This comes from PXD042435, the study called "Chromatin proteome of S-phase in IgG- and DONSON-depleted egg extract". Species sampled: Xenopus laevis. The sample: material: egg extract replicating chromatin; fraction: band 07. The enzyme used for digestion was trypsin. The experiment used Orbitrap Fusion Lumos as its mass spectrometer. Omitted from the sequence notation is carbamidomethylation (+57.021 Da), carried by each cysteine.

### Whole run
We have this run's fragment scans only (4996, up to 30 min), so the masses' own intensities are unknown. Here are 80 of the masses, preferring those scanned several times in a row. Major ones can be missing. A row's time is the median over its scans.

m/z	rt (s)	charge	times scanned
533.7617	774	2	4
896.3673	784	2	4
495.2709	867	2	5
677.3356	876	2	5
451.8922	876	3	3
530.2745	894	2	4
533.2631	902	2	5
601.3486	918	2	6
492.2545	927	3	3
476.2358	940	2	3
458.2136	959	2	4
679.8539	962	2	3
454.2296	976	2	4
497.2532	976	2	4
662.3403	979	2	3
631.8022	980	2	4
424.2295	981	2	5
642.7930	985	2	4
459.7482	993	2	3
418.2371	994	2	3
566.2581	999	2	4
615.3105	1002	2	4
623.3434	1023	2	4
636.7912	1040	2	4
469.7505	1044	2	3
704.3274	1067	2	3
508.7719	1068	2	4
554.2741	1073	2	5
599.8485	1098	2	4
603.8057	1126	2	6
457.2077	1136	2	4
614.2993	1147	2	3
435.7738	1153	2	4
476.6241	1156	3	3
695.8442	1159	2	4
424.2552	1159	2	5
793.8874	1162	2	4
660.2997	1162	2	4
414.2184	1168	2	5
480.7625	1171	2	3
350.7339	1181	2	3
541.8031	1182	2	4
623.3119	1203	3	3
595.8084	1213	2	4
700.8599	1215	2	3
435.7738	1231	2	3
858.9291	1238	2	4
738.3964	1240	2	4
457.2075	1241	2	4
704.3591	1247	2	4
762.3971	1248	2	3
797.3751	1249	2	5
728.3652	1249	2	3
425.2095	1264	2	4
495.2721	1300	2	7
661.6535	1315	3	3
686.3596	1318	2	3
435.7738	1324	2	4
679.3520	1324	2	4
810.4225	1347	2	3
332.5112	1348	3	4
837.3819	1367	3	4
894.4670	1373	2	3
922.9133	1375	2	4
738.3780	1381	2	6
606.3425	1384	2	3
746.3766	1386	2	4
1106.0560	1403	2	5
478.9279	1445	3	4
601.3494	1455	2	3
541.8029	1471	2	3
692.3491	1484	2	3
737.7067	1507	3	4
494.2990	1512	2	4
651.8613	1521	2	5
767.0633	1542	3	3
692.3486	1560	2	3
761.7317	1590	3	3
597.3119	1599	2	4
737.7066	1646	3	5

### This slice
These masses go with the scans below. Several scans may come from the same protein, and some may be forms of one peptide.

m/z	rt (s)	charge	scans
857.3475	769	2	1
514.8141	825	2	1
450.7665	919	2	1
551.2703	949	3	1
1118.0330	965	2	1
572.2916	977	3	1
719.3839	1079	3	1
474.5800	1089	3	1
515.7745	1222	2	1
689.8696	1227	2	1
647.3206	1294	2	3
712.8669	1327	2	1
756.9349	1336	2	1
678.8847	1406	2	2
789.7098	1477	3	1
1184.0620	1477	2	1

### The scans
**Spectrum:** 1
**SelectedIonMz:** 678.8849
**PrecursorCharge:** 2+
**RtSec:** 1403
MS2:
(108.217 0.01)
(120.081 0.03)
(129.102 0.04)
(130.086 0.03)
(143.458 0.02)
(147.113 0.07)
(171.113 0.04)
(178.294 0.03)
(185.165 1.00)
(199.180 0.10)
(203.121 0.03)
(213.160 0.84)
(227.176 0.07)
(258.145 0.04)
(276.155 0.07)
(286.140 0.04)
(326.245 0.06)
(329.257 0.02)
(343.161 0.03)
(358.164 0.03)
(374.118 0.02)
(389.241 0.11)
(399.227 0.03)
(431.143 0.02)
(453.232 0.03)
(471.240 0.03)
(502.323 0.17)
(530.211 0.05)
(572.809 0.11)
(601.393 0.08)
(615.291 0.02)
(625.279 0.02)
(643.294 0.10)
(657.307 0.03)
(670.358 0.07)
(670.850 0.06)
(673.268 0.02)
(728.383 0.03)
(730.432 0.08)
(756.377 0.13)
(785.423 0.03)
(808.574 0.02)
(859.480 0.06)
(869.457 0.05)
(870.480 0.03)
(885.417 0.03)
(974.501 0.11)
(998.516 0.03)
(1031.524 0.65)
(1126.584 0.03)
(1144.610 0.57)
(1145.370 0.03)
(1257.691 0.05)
Call: VLLGDEEVLLEK
ID confidence: confident
Protein: Nuclear pore complex protein Nup85 (nup85, Q68FJ0)
Assigned peaks: a2 at 185.165; b2 at 213.160; y9 at 1031.524; y10 at 1144.610; y4 at 502.323; b7 at 756.377; y10²⁺ at 572.809; y8 at 974.501; y3 at 389.241; LL-CO internal at 199.180; y5 at 601.393; y6 at 730.432; LL internal at 227.176; y1 at 147.113; y2 at 276.155; b3 at 326.245; y7 at 859.480; y11 at 1257.691; LG internal at 171.113; y2-H2O at 258.145; LGD internal at 286.140; y1-H2O at 129.102; EEV internal at 358.164; y1-NH3 at 130.086; a7 at 728.383; GDEE internal at 431.143; DEE internal at 374.118

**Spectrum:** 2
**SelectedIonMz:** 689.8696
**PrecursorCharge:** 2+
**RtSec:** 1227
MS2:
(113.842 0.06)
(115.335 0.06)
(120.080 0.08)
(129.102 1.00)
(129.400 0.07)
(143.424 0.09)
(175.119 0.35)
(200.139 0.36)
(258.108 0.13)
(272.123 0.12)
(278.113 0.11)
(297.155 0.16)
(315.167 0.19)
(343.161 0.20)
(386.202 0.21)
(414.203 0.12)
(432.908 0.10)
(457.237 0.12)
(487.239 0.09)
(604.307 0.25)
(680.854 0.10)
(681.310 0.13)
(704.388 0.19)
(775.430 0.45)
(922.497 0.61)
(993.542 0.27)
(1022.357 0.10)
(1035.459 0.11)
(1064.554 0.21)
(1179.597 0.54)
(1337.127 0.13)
Call: AKDAAFATLISDR
ID confidence: confident
Protein: Nuclear pore complex protein Nup85 (nup85, Q68FJ0)
Assigned peaks: y8 at 922.497; y11 at 1179.597; y7 at 775.430; b2 at 200.139; y1 at 175.119; y9 at 993.542; b6 at 604.307; b4 at 386.202; y6 at 704.388; b3 at 315.167; b3-H2O at 297.155; DAA internal at 258.108; b5 at 457.237; imm F at 120.080

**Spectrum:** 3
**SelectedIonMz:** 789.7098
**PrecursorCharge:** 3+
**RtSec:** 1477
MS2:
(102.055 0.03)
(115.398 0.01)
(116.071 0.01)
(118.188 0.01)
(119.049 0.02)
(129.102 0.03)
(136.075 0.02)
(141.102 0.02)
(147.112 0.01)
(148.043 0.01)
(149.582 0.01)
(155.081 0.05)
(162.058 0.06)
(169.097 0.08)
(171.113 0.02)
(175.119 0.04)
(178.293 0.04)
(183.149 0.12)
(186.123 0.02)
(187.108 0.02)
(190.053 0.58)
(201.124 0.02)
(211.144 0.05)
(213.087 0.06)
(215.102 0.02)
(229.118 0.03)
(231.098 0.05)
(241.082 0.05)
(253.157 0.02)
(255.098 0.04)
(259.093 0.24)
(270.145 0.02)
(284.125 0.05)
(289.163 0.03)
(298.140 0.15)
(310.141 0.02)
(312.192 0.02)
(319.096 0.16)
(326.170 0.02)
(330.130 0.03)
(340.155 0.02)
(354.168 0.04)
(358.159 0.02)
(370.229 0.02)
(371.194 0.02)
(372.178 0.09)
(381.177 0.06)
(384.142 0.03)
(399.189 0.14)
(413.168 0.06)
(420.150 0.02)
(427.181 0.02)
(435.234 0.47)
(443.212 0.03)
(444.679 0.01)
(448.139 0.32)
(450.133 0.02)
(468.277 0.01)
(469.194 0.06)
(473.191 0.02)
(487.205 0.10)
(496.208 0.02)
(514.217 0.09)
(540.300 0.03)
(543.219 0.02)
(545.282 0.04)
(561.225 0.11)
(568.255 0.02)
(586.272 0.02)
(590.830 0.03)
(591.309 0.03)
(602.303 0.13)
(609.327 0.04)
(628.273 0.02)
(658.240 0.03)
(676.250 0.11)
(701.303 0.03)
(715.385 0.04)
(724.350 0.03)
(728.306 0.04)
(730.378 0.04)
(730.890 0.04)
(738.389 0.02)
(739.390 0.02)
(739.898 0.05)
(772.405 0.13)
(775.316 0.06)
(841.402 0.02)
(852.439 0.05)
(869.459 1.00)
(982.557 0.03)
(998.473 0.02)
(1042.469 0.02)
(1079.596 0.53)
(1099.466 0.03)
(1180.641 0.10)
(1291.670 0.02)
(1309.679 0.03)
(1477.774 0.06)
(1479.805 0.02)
Call: [Acetyl]-M[Oxidation]EELDVDPAETPIPGLGQQNR
ID confidence: confident
Protein: Nuclear pore complex protein Nup85 (nup85, Q68FJ0)
Assigned peaks: y8 at 869.459; b1 at 190.053; y10 at 1079.596; y8²⁺ at 435.234; b3 at 448.139; EE internal at 259.093; b2 at 319.096; PAE internal at 298.140; PAET internal at 399.189; y5 at 602.303; y7 at 772.405; PI-CO internal at 183.149; b5 at 676.250; b4 at 561.225; y11 at 1180.641; EELD internal at 487.205; EEL internal at 372.178; PA internal at 169.097; DP internal at 213.087; b6 at 775.316; y14 at 1477.774; a1 at 162.058; DPAE internal at 413.168; y8-NH3 at 852.439; DPA internal at 284.125; ET internal at 231.098; PG internal at 155.081; PI internal at 211.144; EE-H2O internal at 241.082; y1 at 175.119; y6 at 715.385; EEL-H2O internal at 354.168; y14-H2O²⁺ at 730.378; b2-CH4SO at 255.098; PAETPI internal at 609.327; y4 at 545.282; y12 at 1309.679; LDVD internal at 443.212; imm E at 102.055; y11²⁺ at 590.830; LD internal at 229.118; DVD internal at 330.130; y10²⁺ at 540.300; b3-CH4SO at 384.142; b5-H2O at 658.240; y2 at 289.163; y9 at 982.557; DV-CO internal at 187.108; PA-CO internal at 141.102; TPI internal at 312.192; ELD internal at 358.159; a3 at 420.150; DV internal at 215.102; y12-H2O at 1291.670; y14²⁺ at 739.390; LD-CO internal at 201.124; b4-H2O at 543.219; DVDP internal at 427.181; GL internal at 171.113

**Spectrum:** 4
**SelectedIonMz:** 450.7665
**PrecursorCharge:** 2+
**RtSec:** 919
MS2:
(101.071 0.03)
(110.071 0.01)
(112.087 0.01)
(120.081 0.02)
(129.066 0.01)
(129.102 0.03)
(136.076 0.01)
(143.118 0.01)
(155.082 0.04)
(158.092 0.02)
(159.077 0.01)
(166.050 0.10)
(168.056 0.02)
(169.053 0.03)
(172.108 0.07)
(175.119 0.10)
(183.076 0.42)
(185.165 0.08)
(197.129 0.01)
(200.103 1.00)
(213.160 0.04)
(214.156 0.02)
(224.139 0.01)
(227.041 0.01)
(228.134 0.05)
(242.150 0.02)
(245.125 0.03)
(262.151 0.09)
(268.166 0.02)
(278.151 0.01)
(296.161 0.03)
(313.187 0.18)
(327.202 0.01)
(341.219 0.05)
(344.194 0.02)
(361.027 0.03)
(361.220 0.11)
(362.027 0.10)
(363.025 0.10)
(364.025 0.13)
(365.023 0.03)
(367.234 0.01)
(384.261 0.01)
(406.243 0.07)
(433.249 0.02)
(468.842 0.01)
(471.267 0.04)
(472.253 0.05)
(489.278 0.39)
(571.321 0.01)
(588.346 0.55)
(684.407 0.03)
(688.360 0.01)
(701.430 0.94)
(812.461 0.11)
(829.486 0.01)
Call: AQLVQVSR
ID confidence: confident
Protein: Nuclear pore complex protein Nup85 (nup85, Q68FJ0)
Assigned peaks: b2 at 200.103; y6 at 701.430; y5 at 588.346; b2-NH3 at 183.076; y4 at 489.278; b3 at 313.187; y3 at 361.220; y7-NH3 at 812.461; y1 at 175.119; y2 at 262.151; LV-CO internal at 185.165; y7-H2O²⁺ at 406.243; a2 at 172.108; QLV internal at 341.219; VQ internal at 228.134; y4-NH3 at 472.253; LV internal at 213.160; y4-H2O at 471.267; b3-NH3 at 296.161; y2-NH3 at 245.125; imm Q at 101.071; y6-NH3 at 684.407; y3-NH3 at 344.194; QL-CO internal at 214.156; y1-NH3 at 158.092; QL internal at 242.150; y5-NH3 at 571.321; y7 at 829.486; imm R-NH3 at 112.087; VQV internal at 327.202

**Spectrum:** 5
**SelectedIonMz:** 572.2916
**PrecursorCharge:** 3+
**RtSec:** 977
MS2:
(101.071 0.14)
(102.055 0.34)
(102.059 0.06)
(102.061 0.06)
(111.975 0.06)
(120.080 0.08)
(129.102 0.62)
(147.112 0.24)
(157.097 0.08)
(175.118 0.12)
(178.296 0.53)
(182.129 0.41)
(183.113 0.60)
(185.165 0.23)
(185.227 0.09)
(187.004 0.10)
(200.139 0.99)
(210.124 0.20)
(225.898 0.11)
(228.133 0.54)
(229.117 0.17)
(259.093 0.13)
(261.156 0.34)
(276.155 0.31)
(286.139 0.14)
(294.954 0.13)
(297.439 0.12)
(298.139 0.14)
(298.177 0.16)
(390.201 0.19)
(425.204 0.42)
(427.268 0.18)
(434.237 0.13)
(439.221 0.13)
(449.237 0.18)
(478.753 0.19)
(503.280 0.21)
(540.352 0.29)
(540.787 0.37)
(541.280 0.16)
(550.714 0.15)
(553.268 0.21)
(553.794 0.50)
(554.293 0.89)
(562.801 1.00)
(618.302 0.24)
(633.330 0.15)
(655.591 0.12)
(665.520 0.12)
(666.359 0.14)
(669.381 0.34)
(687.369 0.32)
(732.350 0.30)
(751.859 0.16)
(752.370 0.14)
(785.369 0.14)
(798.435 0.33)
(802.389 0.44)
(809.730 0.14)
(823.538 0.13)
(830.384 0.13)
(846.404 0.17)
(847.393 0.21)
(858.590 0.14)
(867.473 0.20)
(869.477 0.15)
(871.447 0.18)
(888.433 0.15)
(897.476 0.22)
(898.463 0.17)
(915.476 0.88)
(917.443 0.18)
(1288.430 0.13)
Call: no confident match

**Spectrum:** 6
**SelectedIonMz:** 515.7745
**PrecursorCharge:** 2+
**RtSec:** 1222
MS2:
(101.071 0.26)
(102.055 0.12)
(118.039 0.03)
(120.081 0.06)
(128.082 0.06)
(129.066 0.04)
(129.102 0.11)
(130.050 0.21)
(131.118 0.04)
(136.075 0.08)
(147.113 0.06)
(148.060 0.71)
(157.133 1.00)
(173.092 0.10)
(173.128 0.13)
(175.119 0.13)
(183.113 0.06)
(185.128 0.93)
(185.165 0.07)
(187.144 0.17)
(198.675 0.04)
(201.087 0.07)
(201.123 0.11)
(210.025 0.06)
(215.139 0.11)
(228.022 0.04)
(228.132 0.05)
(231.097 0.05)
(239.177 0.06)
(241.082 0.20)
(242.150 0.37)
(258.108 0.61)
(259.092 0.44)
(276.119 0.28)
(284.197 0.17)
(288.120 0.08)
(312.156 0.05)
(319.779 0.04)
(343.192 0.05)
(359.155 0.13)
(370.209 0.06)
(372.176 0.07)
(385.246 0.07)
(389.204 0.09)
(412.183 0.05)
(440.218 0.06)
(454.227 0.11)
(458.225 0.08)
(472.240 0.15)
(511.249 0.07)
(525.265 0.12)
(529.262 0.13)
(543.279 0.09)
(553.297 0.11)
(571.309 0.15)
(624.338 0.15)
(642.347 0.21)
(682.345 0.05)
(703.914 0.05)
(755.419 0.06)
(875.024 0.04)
Call: AIVTEGALQE
ID confidence: confident
Protein: Nuclear pore complex protein Nup85 (nup85, Q68FJ0)
Assigned peaks: a2 at 157.133; b2 at 185.128; y1 at 148.060; y2-H2O at 258.108; y2-NH3 at 259.092; LQ internal at 242.150; y2 at 276.119; imm Q at 101.071; y1-H2O at 130.050; b7 at 642.347; b3 at 284.197; b6 at 571.309; b7-H2O at 624.338; VT-CO internal at 173.128; TEGA internal at 359.155; imm E at 102.055; VT internal at 201.123; b6-H2O at 553.297; y3 at 389.204; TEG internal at 288.120; y3-NH3 at 372.176; b4 at 385.246; GALQ internal at 370.209; VT-H2O internal at 183.113; TE internal at 231.097; GA internal at 129.066

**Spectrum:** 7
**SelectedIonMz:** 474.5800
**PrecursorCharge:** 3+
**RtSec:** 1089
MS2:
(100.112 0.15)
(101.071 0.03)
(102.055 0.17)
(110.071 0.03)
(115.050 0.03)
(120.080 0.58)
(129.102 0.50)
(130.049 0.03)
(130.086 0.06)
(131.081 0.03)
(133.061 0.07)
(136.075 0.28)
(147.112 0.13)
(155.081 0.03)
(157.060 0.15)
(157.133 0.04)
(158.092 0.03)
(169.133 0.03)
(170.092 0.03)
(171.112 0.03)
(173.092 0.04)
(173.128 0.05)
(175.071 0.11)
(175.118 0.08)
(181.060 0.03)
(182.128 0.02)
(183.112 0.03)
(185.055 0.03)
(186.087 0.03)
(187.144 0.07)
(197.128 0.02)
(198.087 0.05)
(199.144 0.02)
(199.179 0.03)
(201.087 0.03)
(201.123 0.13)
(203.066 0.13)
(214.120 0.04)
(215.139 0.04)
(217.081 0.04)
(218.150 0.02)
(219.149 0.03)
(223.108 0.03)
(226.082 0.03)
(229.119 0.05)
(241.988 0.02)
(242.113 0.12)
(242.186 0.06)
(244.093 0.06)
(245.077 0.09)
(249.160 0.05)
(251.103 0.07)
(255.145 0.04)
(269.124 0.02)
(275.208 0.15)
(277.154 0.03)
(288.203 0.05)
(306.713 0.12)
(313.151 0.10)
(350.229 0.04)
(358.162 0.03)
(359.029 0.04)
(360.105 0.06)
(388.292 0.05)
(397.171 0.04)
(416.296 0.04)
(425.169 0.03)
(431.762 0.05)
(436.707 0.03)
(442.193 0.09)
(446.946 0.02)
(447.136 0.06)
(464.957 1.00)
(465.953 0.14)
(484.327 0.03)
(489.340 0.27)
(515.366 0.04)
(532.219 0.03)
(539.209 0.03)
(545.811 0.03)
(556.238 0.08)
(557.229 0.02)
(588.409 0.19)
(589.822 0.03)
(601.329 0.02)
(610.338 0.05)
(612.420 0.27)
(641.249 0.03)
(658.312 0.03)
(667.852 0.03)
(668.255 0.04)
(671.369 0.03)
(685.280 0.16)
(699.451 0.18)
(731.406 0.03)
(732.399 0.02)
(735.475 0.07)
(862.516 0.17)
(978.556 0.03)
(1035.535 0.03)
Call: SDEDIYSPVLRK
ID confidence: confident
Protein: Nuclear pore complex protein Nup85 (nup85, Q68FJ0)
Assigned peaks: y1-H2O at 129.102; imm Y at 136.075; y5 at 612.420; y6 at 699.451; imm E at 102.055; y7 at 862.516; y1 at 147.112; b2 at 203.066; y5²⁺ at 306.713; a2 at 175.071; y1-NH3 at 130.086; b4 at 447.136; DED internal at 360.105; y7²⁺ at 431.762; y10²⁺ at 610.338; y3 at 416.296; y6²⁺ at 350.229; y4 at 515.366; EDI internal at 358.162; y9²⁺ at 545.811; b2-H2O at 185.055; y11²⁺ at 667.852; y10-H2O²⁺ at 601.329

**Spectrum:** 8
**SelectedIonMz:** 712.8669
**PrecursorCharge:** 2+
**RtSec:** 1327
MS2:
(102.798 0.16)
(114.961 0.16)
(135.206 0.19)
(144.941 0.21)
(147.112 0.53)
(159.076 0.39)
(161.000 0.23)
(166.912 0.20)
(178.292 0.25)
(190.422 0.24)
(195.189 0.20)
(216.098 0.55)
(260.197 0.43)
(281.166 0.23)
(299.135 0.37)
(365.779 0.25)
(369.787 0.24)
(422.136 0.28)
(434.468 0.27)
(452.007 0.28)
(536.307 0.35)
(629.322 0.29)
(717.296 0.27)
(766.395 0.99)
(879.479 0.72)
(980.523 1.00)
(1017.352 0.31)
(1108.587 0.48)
Call: TGGTQTLTEFELK
ID confidence: confident
Protein: Nuclear pore complex protein Nup85 (nup85, Q68FJ0)
Assigned peaks: y8 at 980.523; y6 at 766.395; y7 at 879.479; b3 at 216.098; y1 at 147.112; y9 at 1108.587; y2 at 260.197; b2 at 159.076; b4-H2O at 299.135; y4 at 536.307

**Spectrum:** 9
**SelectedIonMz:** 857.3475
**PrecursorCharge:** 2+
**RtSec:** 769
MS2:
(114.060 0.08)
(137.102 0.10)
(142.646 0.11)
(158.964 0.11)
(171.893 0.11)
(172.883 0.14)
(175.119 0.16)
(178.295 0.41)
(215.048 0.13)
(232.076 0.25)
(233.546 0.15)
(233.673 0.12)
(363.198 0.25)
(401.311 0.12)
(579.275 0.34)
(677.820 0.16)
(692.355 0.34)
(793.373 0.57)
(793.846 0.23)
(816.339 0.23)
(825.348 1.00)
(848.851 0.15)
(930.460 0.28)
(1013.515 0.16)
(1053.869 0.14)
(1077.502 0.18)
Call: ACM[Oxidation]EEM[Oxidation]HTLSESTR
ID confidence: confident
Protein: Nuclear pore complex protein Nup85 (nup85, Q68FJ0)
Assigned peaks: prec-CH4SO²⁺ at 825.348; y5 at 579.275; y6 at 692.355; y8 at 930.460; b2 at 232.076; y3 at 363.198; y9 at 1077.502; y1 at 175.119

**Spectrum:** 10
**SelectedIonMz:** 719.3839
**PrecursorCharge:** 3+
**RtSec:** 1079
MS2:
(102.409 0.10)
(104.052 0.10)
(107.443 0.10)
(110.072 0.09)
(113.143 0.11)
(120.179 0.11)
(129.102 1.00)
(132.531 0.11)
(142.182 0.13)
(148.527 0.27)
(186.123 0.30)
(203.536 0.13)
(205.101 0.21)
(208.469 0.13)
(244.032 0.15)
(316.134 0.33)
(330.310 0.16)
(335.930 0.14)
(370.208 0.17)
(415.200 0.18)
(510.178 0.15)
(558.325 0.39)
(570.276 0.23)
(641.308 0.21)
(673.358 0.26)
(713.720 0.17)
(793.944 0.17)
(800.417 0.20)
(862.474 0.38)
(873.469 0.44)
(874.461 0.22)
Call: none found

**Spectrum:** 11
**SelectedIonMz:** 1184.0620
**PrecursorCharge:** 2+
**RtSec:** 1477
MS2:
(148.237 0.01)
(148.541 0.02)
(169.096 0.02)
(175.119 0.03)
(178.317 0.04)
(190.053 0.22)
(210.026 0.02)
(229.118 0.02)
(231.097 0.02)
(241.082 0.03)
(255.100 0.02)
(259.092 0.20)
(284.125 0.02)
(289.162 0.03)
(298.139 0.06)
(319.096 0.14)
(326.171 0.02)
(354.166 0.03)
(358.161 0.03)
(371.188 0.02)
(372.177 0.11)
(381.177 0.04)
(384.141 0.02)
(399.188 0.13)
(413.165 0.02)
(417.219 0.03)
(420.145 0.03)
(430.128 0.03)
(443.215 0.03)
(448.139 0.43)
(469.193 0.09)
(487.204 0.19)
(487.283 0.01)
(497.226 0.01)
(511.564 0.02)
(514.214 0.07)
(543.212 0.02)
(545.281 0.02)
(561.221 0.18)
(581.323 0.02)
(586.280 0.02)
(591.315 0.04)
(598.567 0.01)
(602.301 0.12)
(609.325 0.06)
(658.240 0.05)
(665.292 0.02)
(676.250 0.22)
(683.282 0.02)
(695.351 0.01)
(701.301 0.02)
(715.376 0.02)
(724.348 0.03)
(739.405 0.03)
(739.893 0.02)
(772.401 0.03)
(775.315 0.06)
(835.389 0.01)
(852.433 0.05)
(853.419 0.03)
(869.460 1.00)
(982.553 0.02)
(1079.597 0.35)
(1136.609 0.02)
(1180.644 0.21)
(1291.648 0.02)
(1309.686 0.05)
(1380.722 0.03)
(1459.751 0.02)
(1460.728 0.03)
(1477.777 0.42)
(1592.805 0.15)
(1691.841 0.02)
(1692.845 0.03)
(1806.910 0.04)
Same neutral mass as scan 3, at another charge and at about the same time. Shared peaks include scan 3's y6, y7, y8, y9, y10, y11, y12 and y14.
Call: [Acetyl]-M[Oxidation]EELDVDPAETPIPGLGQQNR
ID confidence: confident
Protein: Nuclear pore complex protein Nup85 (nup85, Q68FJ0)
Assigned peaks: y8 at 869.460; b3 at 448.139; y14 at 1477.777; y10 at 1079.597; b1 at 190.053; b5 at 676.250; y11 at 1180.644; EE internal at 259.092; EELD internal at 487.204; b4 at 561.221; y15 at 1592.805; b2 at 319.096; PAET internal at 399.188; y5 at 602.301; EEL internal at 372.177; b6 at 775.315; PAE internal at 298.139; PAETPI internal at 609.325; y12 at 1309.686; y8-NH3 at 852.433; b5-H2O at 658.240; y17 at 1806.910; y3 at 417.219; a3 at 420.145; EEL-H2O internal at 354.166; y13 at 1380.722; b3-H2O at 430.128; LDVD internal at 443.215; y7 at 772.401; y2 at 289.162; EE-H2O internal at 241.082; y1 at 175.119; ELD internal at 358.161; LD internal at 229.118; ET internal at 231.097; b3-CH4SO at 384.141; DPA internal at 284.125; PA internal at 169.096; b2-CH4SO at 255.100; DPAE internal at 413.165; y4 at 545.281; b4-H2O at 543.212; y14-H2O at 1459.751; y6 at 715.376; y9 at 982.553; b4-CH4SO at 497.226

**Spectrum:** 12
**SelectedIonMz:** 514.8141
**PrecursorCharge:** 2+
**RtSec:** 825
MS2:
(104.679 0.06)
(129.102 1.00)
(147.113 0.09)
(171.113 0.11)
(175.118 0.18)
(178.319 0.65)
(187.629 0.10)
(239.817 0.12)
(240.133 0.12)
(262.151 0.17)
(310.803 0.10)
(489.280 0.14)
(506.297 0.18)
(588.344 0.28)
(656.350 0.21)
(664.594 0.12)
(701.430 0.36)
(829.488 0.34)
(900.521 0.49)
Relative to scan 4, the neutral mass is about 128.10 Da heavier. Shared peaks include that scan's y1, y2, y4, y5, y6 and y7.
Call: KAQLVQVSR
ID confidence: confident
Protein: Nuclear pore complex protein Nup85 (nup85, Q68FJ0)
Assigned peaks: y8 at 900.521; y6 at 701.430; y7 at 829.488; y5 at 588.344; prec-NH3²⁺ at 506.297; y1 at 175.118; y2 at 262.151; y4 at 489.280

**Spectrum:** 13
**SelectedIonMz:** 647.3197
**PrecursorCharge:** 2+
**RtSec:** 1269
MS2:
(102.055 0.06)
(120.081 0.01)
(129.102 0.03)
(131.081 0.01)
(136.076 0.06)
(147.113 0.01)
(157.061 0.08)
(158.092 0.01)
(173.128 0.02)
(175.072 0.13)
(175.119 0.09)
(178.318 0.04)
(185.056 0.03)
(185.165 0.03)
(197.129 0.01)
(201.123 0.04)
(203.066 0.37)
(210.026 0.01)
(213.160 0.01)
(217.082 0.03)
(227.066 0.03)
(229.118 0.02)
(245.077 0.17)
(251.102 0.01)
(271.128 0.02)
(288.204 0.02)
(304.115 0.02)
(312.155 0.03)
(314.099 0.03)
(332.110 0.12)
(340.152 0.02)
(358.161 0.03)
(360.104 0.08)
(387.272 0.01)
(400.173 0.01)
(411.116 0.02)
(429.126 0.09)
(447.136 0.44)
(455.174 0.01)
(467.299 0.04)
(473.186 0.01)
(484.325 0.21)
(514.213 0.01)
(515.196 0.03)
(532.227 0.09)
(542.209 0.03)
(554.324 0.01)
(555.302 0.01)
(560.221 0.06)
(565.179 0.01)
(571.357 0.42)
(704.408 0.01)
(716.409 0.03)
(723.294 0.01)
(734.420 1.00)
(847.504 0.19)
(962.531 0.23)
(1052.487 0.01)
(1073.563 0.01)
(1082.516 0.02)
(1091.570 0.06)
Compared with scan 7, the neutral mass is about 128.09 Da lighter. Shared peaks include that scan's b2 and b4. Shifted by that mass: that scan's y3 to 288.204 (y2 here), y4 to 387.272 (y3 here), y5 to 484.325 (y4 here), y6 to 571.357 (y5 here), y7 to 734.420 (y6 here).
Call: SDEDIYSPVLR
ID confidence: confident
Protein: Nuclear pore complex protein Nup85 (nup85, Q68FJ0)
Assigned peaks: y6 at 734.420; b4 at 447.136; y5 at 571.357; b2 at 203.066; y8 at 962.531; y4 at 484.325; y7 at 847.504; DE internal at 245.077; a2 at 175.072; b3 at 332.110; y1 at 175.119; b4-H2O at 429.126; a5 at 532.227; DED internal at 360.104; imm Y at 136.076; imm E at 102.055; y9 at 1091.570; b5 at 560.221; DI-CO internal at 201.123; y4-NH3 at 467.299; DE-H2O internal at 227.066; VL-CO internal at 185.165; b5-H2O at 542.209; DE-CO internal at 217.082; b3-H2O at 314.099; EDI internal at 358.161; y6-H2O at 716.409; b2-H2O at 185.056; DI internal at 229.118; EDI-H2O internal at 340.152; y2 at 288.204; a3 at 304.115; VL internal at 213.160; DEDI internal at 473.186; YS internal at 251.102; y9-H2O at 1073.563; y3 at 387.272; y1-NH3 at 158.092; PV internal at 197.129

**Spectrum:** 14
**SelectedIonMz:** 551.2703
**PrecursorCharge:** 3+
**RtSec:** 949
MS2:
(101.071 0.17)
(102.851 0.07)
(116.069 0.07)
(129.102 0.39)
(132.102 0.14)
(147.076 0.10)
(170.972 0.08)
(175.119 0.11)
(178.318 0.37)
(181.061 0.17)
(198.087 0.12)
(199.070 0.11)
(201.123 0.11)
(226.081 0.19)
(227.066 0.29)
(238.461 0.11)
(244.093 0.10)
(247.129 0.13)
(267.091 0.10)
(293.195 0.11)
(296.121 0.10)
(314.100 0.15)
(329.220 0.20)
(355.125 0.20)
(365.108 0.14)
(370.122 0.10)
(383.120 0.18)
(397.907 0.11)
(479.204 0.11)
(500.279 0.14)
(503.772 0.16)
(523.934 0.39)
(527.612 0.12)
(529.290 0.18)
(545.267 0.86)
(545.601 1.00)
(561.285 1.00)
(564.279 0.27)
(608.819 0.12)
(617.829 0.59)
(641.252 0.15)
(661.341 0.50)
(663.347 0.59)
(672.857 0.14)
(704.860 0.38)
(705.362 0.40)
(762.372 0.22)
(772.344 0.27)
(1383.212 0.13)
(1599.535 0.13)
Call: QDSSIDNTKVEM[Oxidation]LR
ID confidence: confident
Protein: Nuclear pore complex protein Nup85 (nup85, Q68FJ0)
Assigned peaks: prec-NH3³⁺ at 545.601; y9²⁺ at 561.285; prec-H2O³⁺ at 545.267; y10²⁺ at 617.829; y5 at 663.347; y11²⁺ at 661.341; y12²⁺ iso1 at 705.362; y12²⁺ at 704.860; b2-NH3 at 227.066; y4 at 564.279; y13²⁺ at 762.372; TKV internal at 329.220; b2-H2O at 226.081; y9-CH4SO²⁺ at 529.290; a1 at 101.071; y8²⁺ at 503.772; b3-NH3 at 314.100; y12-CH4SO²⁺ at 672.857; y10-H2O²⁺ at 608.819; y1 at 175.119; SI internal at 201.123; b2 at 244.093

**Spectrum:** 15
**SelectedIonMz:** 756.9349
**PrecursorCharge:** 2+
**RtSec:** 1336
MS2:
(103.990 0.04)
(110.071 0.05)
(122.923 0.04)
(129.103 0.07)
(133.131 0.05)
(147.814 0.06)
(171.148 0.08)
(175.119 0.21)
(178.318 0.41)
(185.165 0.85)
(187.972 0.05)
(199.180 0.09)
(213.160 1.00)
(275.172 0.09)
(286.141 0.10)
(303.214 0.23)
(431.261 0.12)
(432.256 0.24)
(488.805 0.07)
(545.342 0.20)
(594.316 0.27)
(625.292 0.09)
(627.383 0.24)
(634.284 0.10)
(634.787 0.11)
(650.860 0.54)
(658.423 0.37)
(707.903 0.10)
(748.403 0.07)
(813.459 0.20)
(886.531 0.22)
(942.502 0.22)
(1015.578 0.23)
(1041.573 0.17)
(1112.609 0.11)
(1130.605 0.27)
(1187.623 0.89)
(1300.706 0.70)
Relative to scan 1, this peptide measures about 156.10 Da heavier. Shared peaks include scan 1's b2. Shifted by that mass: that scan's y1 to 303.214 (y2 here), y2 to 432.256 (y3 here), y3 to 545.342 (y4 here), y4 to 658.423 (y5 here), y6 to 886.531 (y7 here).
Call: VLLGDEEVLLEKR
ID confidence: confident
Protein: Nuclear pore complex protein Nup85 (nup85, Q68FJ0)
Assigned peaks: b2 at 213.160; y10 at 1187.623; a2 at 185.165; y11 at 1300.706; y11²⁺ at 650.860; y5 at 658.423; y10²⁺ at 594.316; y9 at 1130.605; y3 at 432.256; y2 at 303.214; y8 at 1015.578; y7 at 886.531; y1 at 175.119; y4 at 545.342; LGD internal at 286.141

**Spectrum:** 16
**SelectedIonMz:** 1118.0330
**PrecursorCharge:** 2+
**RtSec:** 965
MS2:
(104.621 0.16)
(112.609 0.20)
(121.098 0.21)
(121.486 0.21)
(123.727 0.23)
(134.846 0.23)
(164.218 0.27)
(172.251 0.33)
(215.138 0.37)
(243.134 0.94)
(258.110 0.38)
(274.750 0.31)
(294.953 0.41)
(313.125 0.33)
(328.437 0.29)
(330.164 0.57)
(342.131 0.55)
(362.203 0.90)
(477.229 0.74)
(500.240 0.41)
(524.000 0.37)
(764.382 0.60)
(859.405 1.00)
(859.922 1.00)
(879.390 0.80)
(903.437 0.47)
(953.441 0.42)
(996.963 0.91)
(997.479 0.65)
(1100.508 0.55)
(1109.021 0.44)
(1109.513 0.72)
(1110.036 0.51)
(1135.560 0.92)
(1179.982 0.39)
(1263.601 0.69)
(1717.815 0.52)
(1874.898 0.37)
Call: LESTSPDEIQKQDSSIDNTK
ID confidence: fairly confident
Protein: Nuclear pore complex protein Nup85 (nup85, Q68FJ0)
Assigned peaks: y15²⁺ at 859.405; b2 at 243.134; y10 at 1135.560; y18²⁺ at 996.963; y3 at 362.203; y8 at 879.390; y4 at 477.229; prec-NH3²⁺ at 1109.513; y11 at 1263.601; y7 at 764.382; b3 at 330.164; PDE internal at 342.131; b10 at 1100.508; y15 at 1717.815; prec-H2O²⁺ at 1109.021; y17²⁺ at 953.441; b5-H2O at 500.240; a2 at 215.138

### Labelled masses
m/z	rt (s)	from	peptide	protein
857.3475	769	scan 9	ACM[Oxidation]EEM[Oxidation]HTLSESTR	nup85
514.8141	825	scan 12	KAQLVQVSR	nup85
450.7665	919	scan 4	AQLVQVSR	nup85
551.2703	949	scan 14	QDSSIDNTKVEM[Oxidation]LR	nup85
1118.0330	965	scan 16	LESTSPDEIQKQDSSIDNTK	nup85
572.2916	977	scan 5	unknown	-
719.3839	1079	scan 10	unknown	-
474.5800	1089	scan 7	SDEDIYSPVLRK	nup85
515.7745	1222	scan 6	AIVTEGALQE	nup85
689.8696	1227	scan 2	AKDAAFATLISDR	nup85
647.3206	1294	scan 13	SDEDIYSPVLR	nup85
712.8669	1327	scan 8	TGGTQTLTEFELK	nup85
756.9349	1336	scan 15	VLLGDEEVLLEKR	nup85
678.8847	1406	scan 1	VLLGDEEVLLEK	nup85
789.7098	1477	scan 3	[Acetyl]-M[Oxidation]EELDVDPAETPIPGLGQQNR	nup85
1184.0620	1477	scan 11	[Acetyl]-M[Oxidation]EELDVDPAETPIPGLGQQNR	nup85

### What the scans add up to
- Scans 1, 2, 3, 4, 6, 7, 8, 9, 11, 12, 13, 14, 15 and 16: 13 peptides of Nuclear pore complex protein Nup85 (nup85, Q68FJ0). These scans cover residues 1-21, 59-70, 95-103, 111-124, 243-255, 284-296, 491-503, 610-634 and 644-653 of its 653 residues.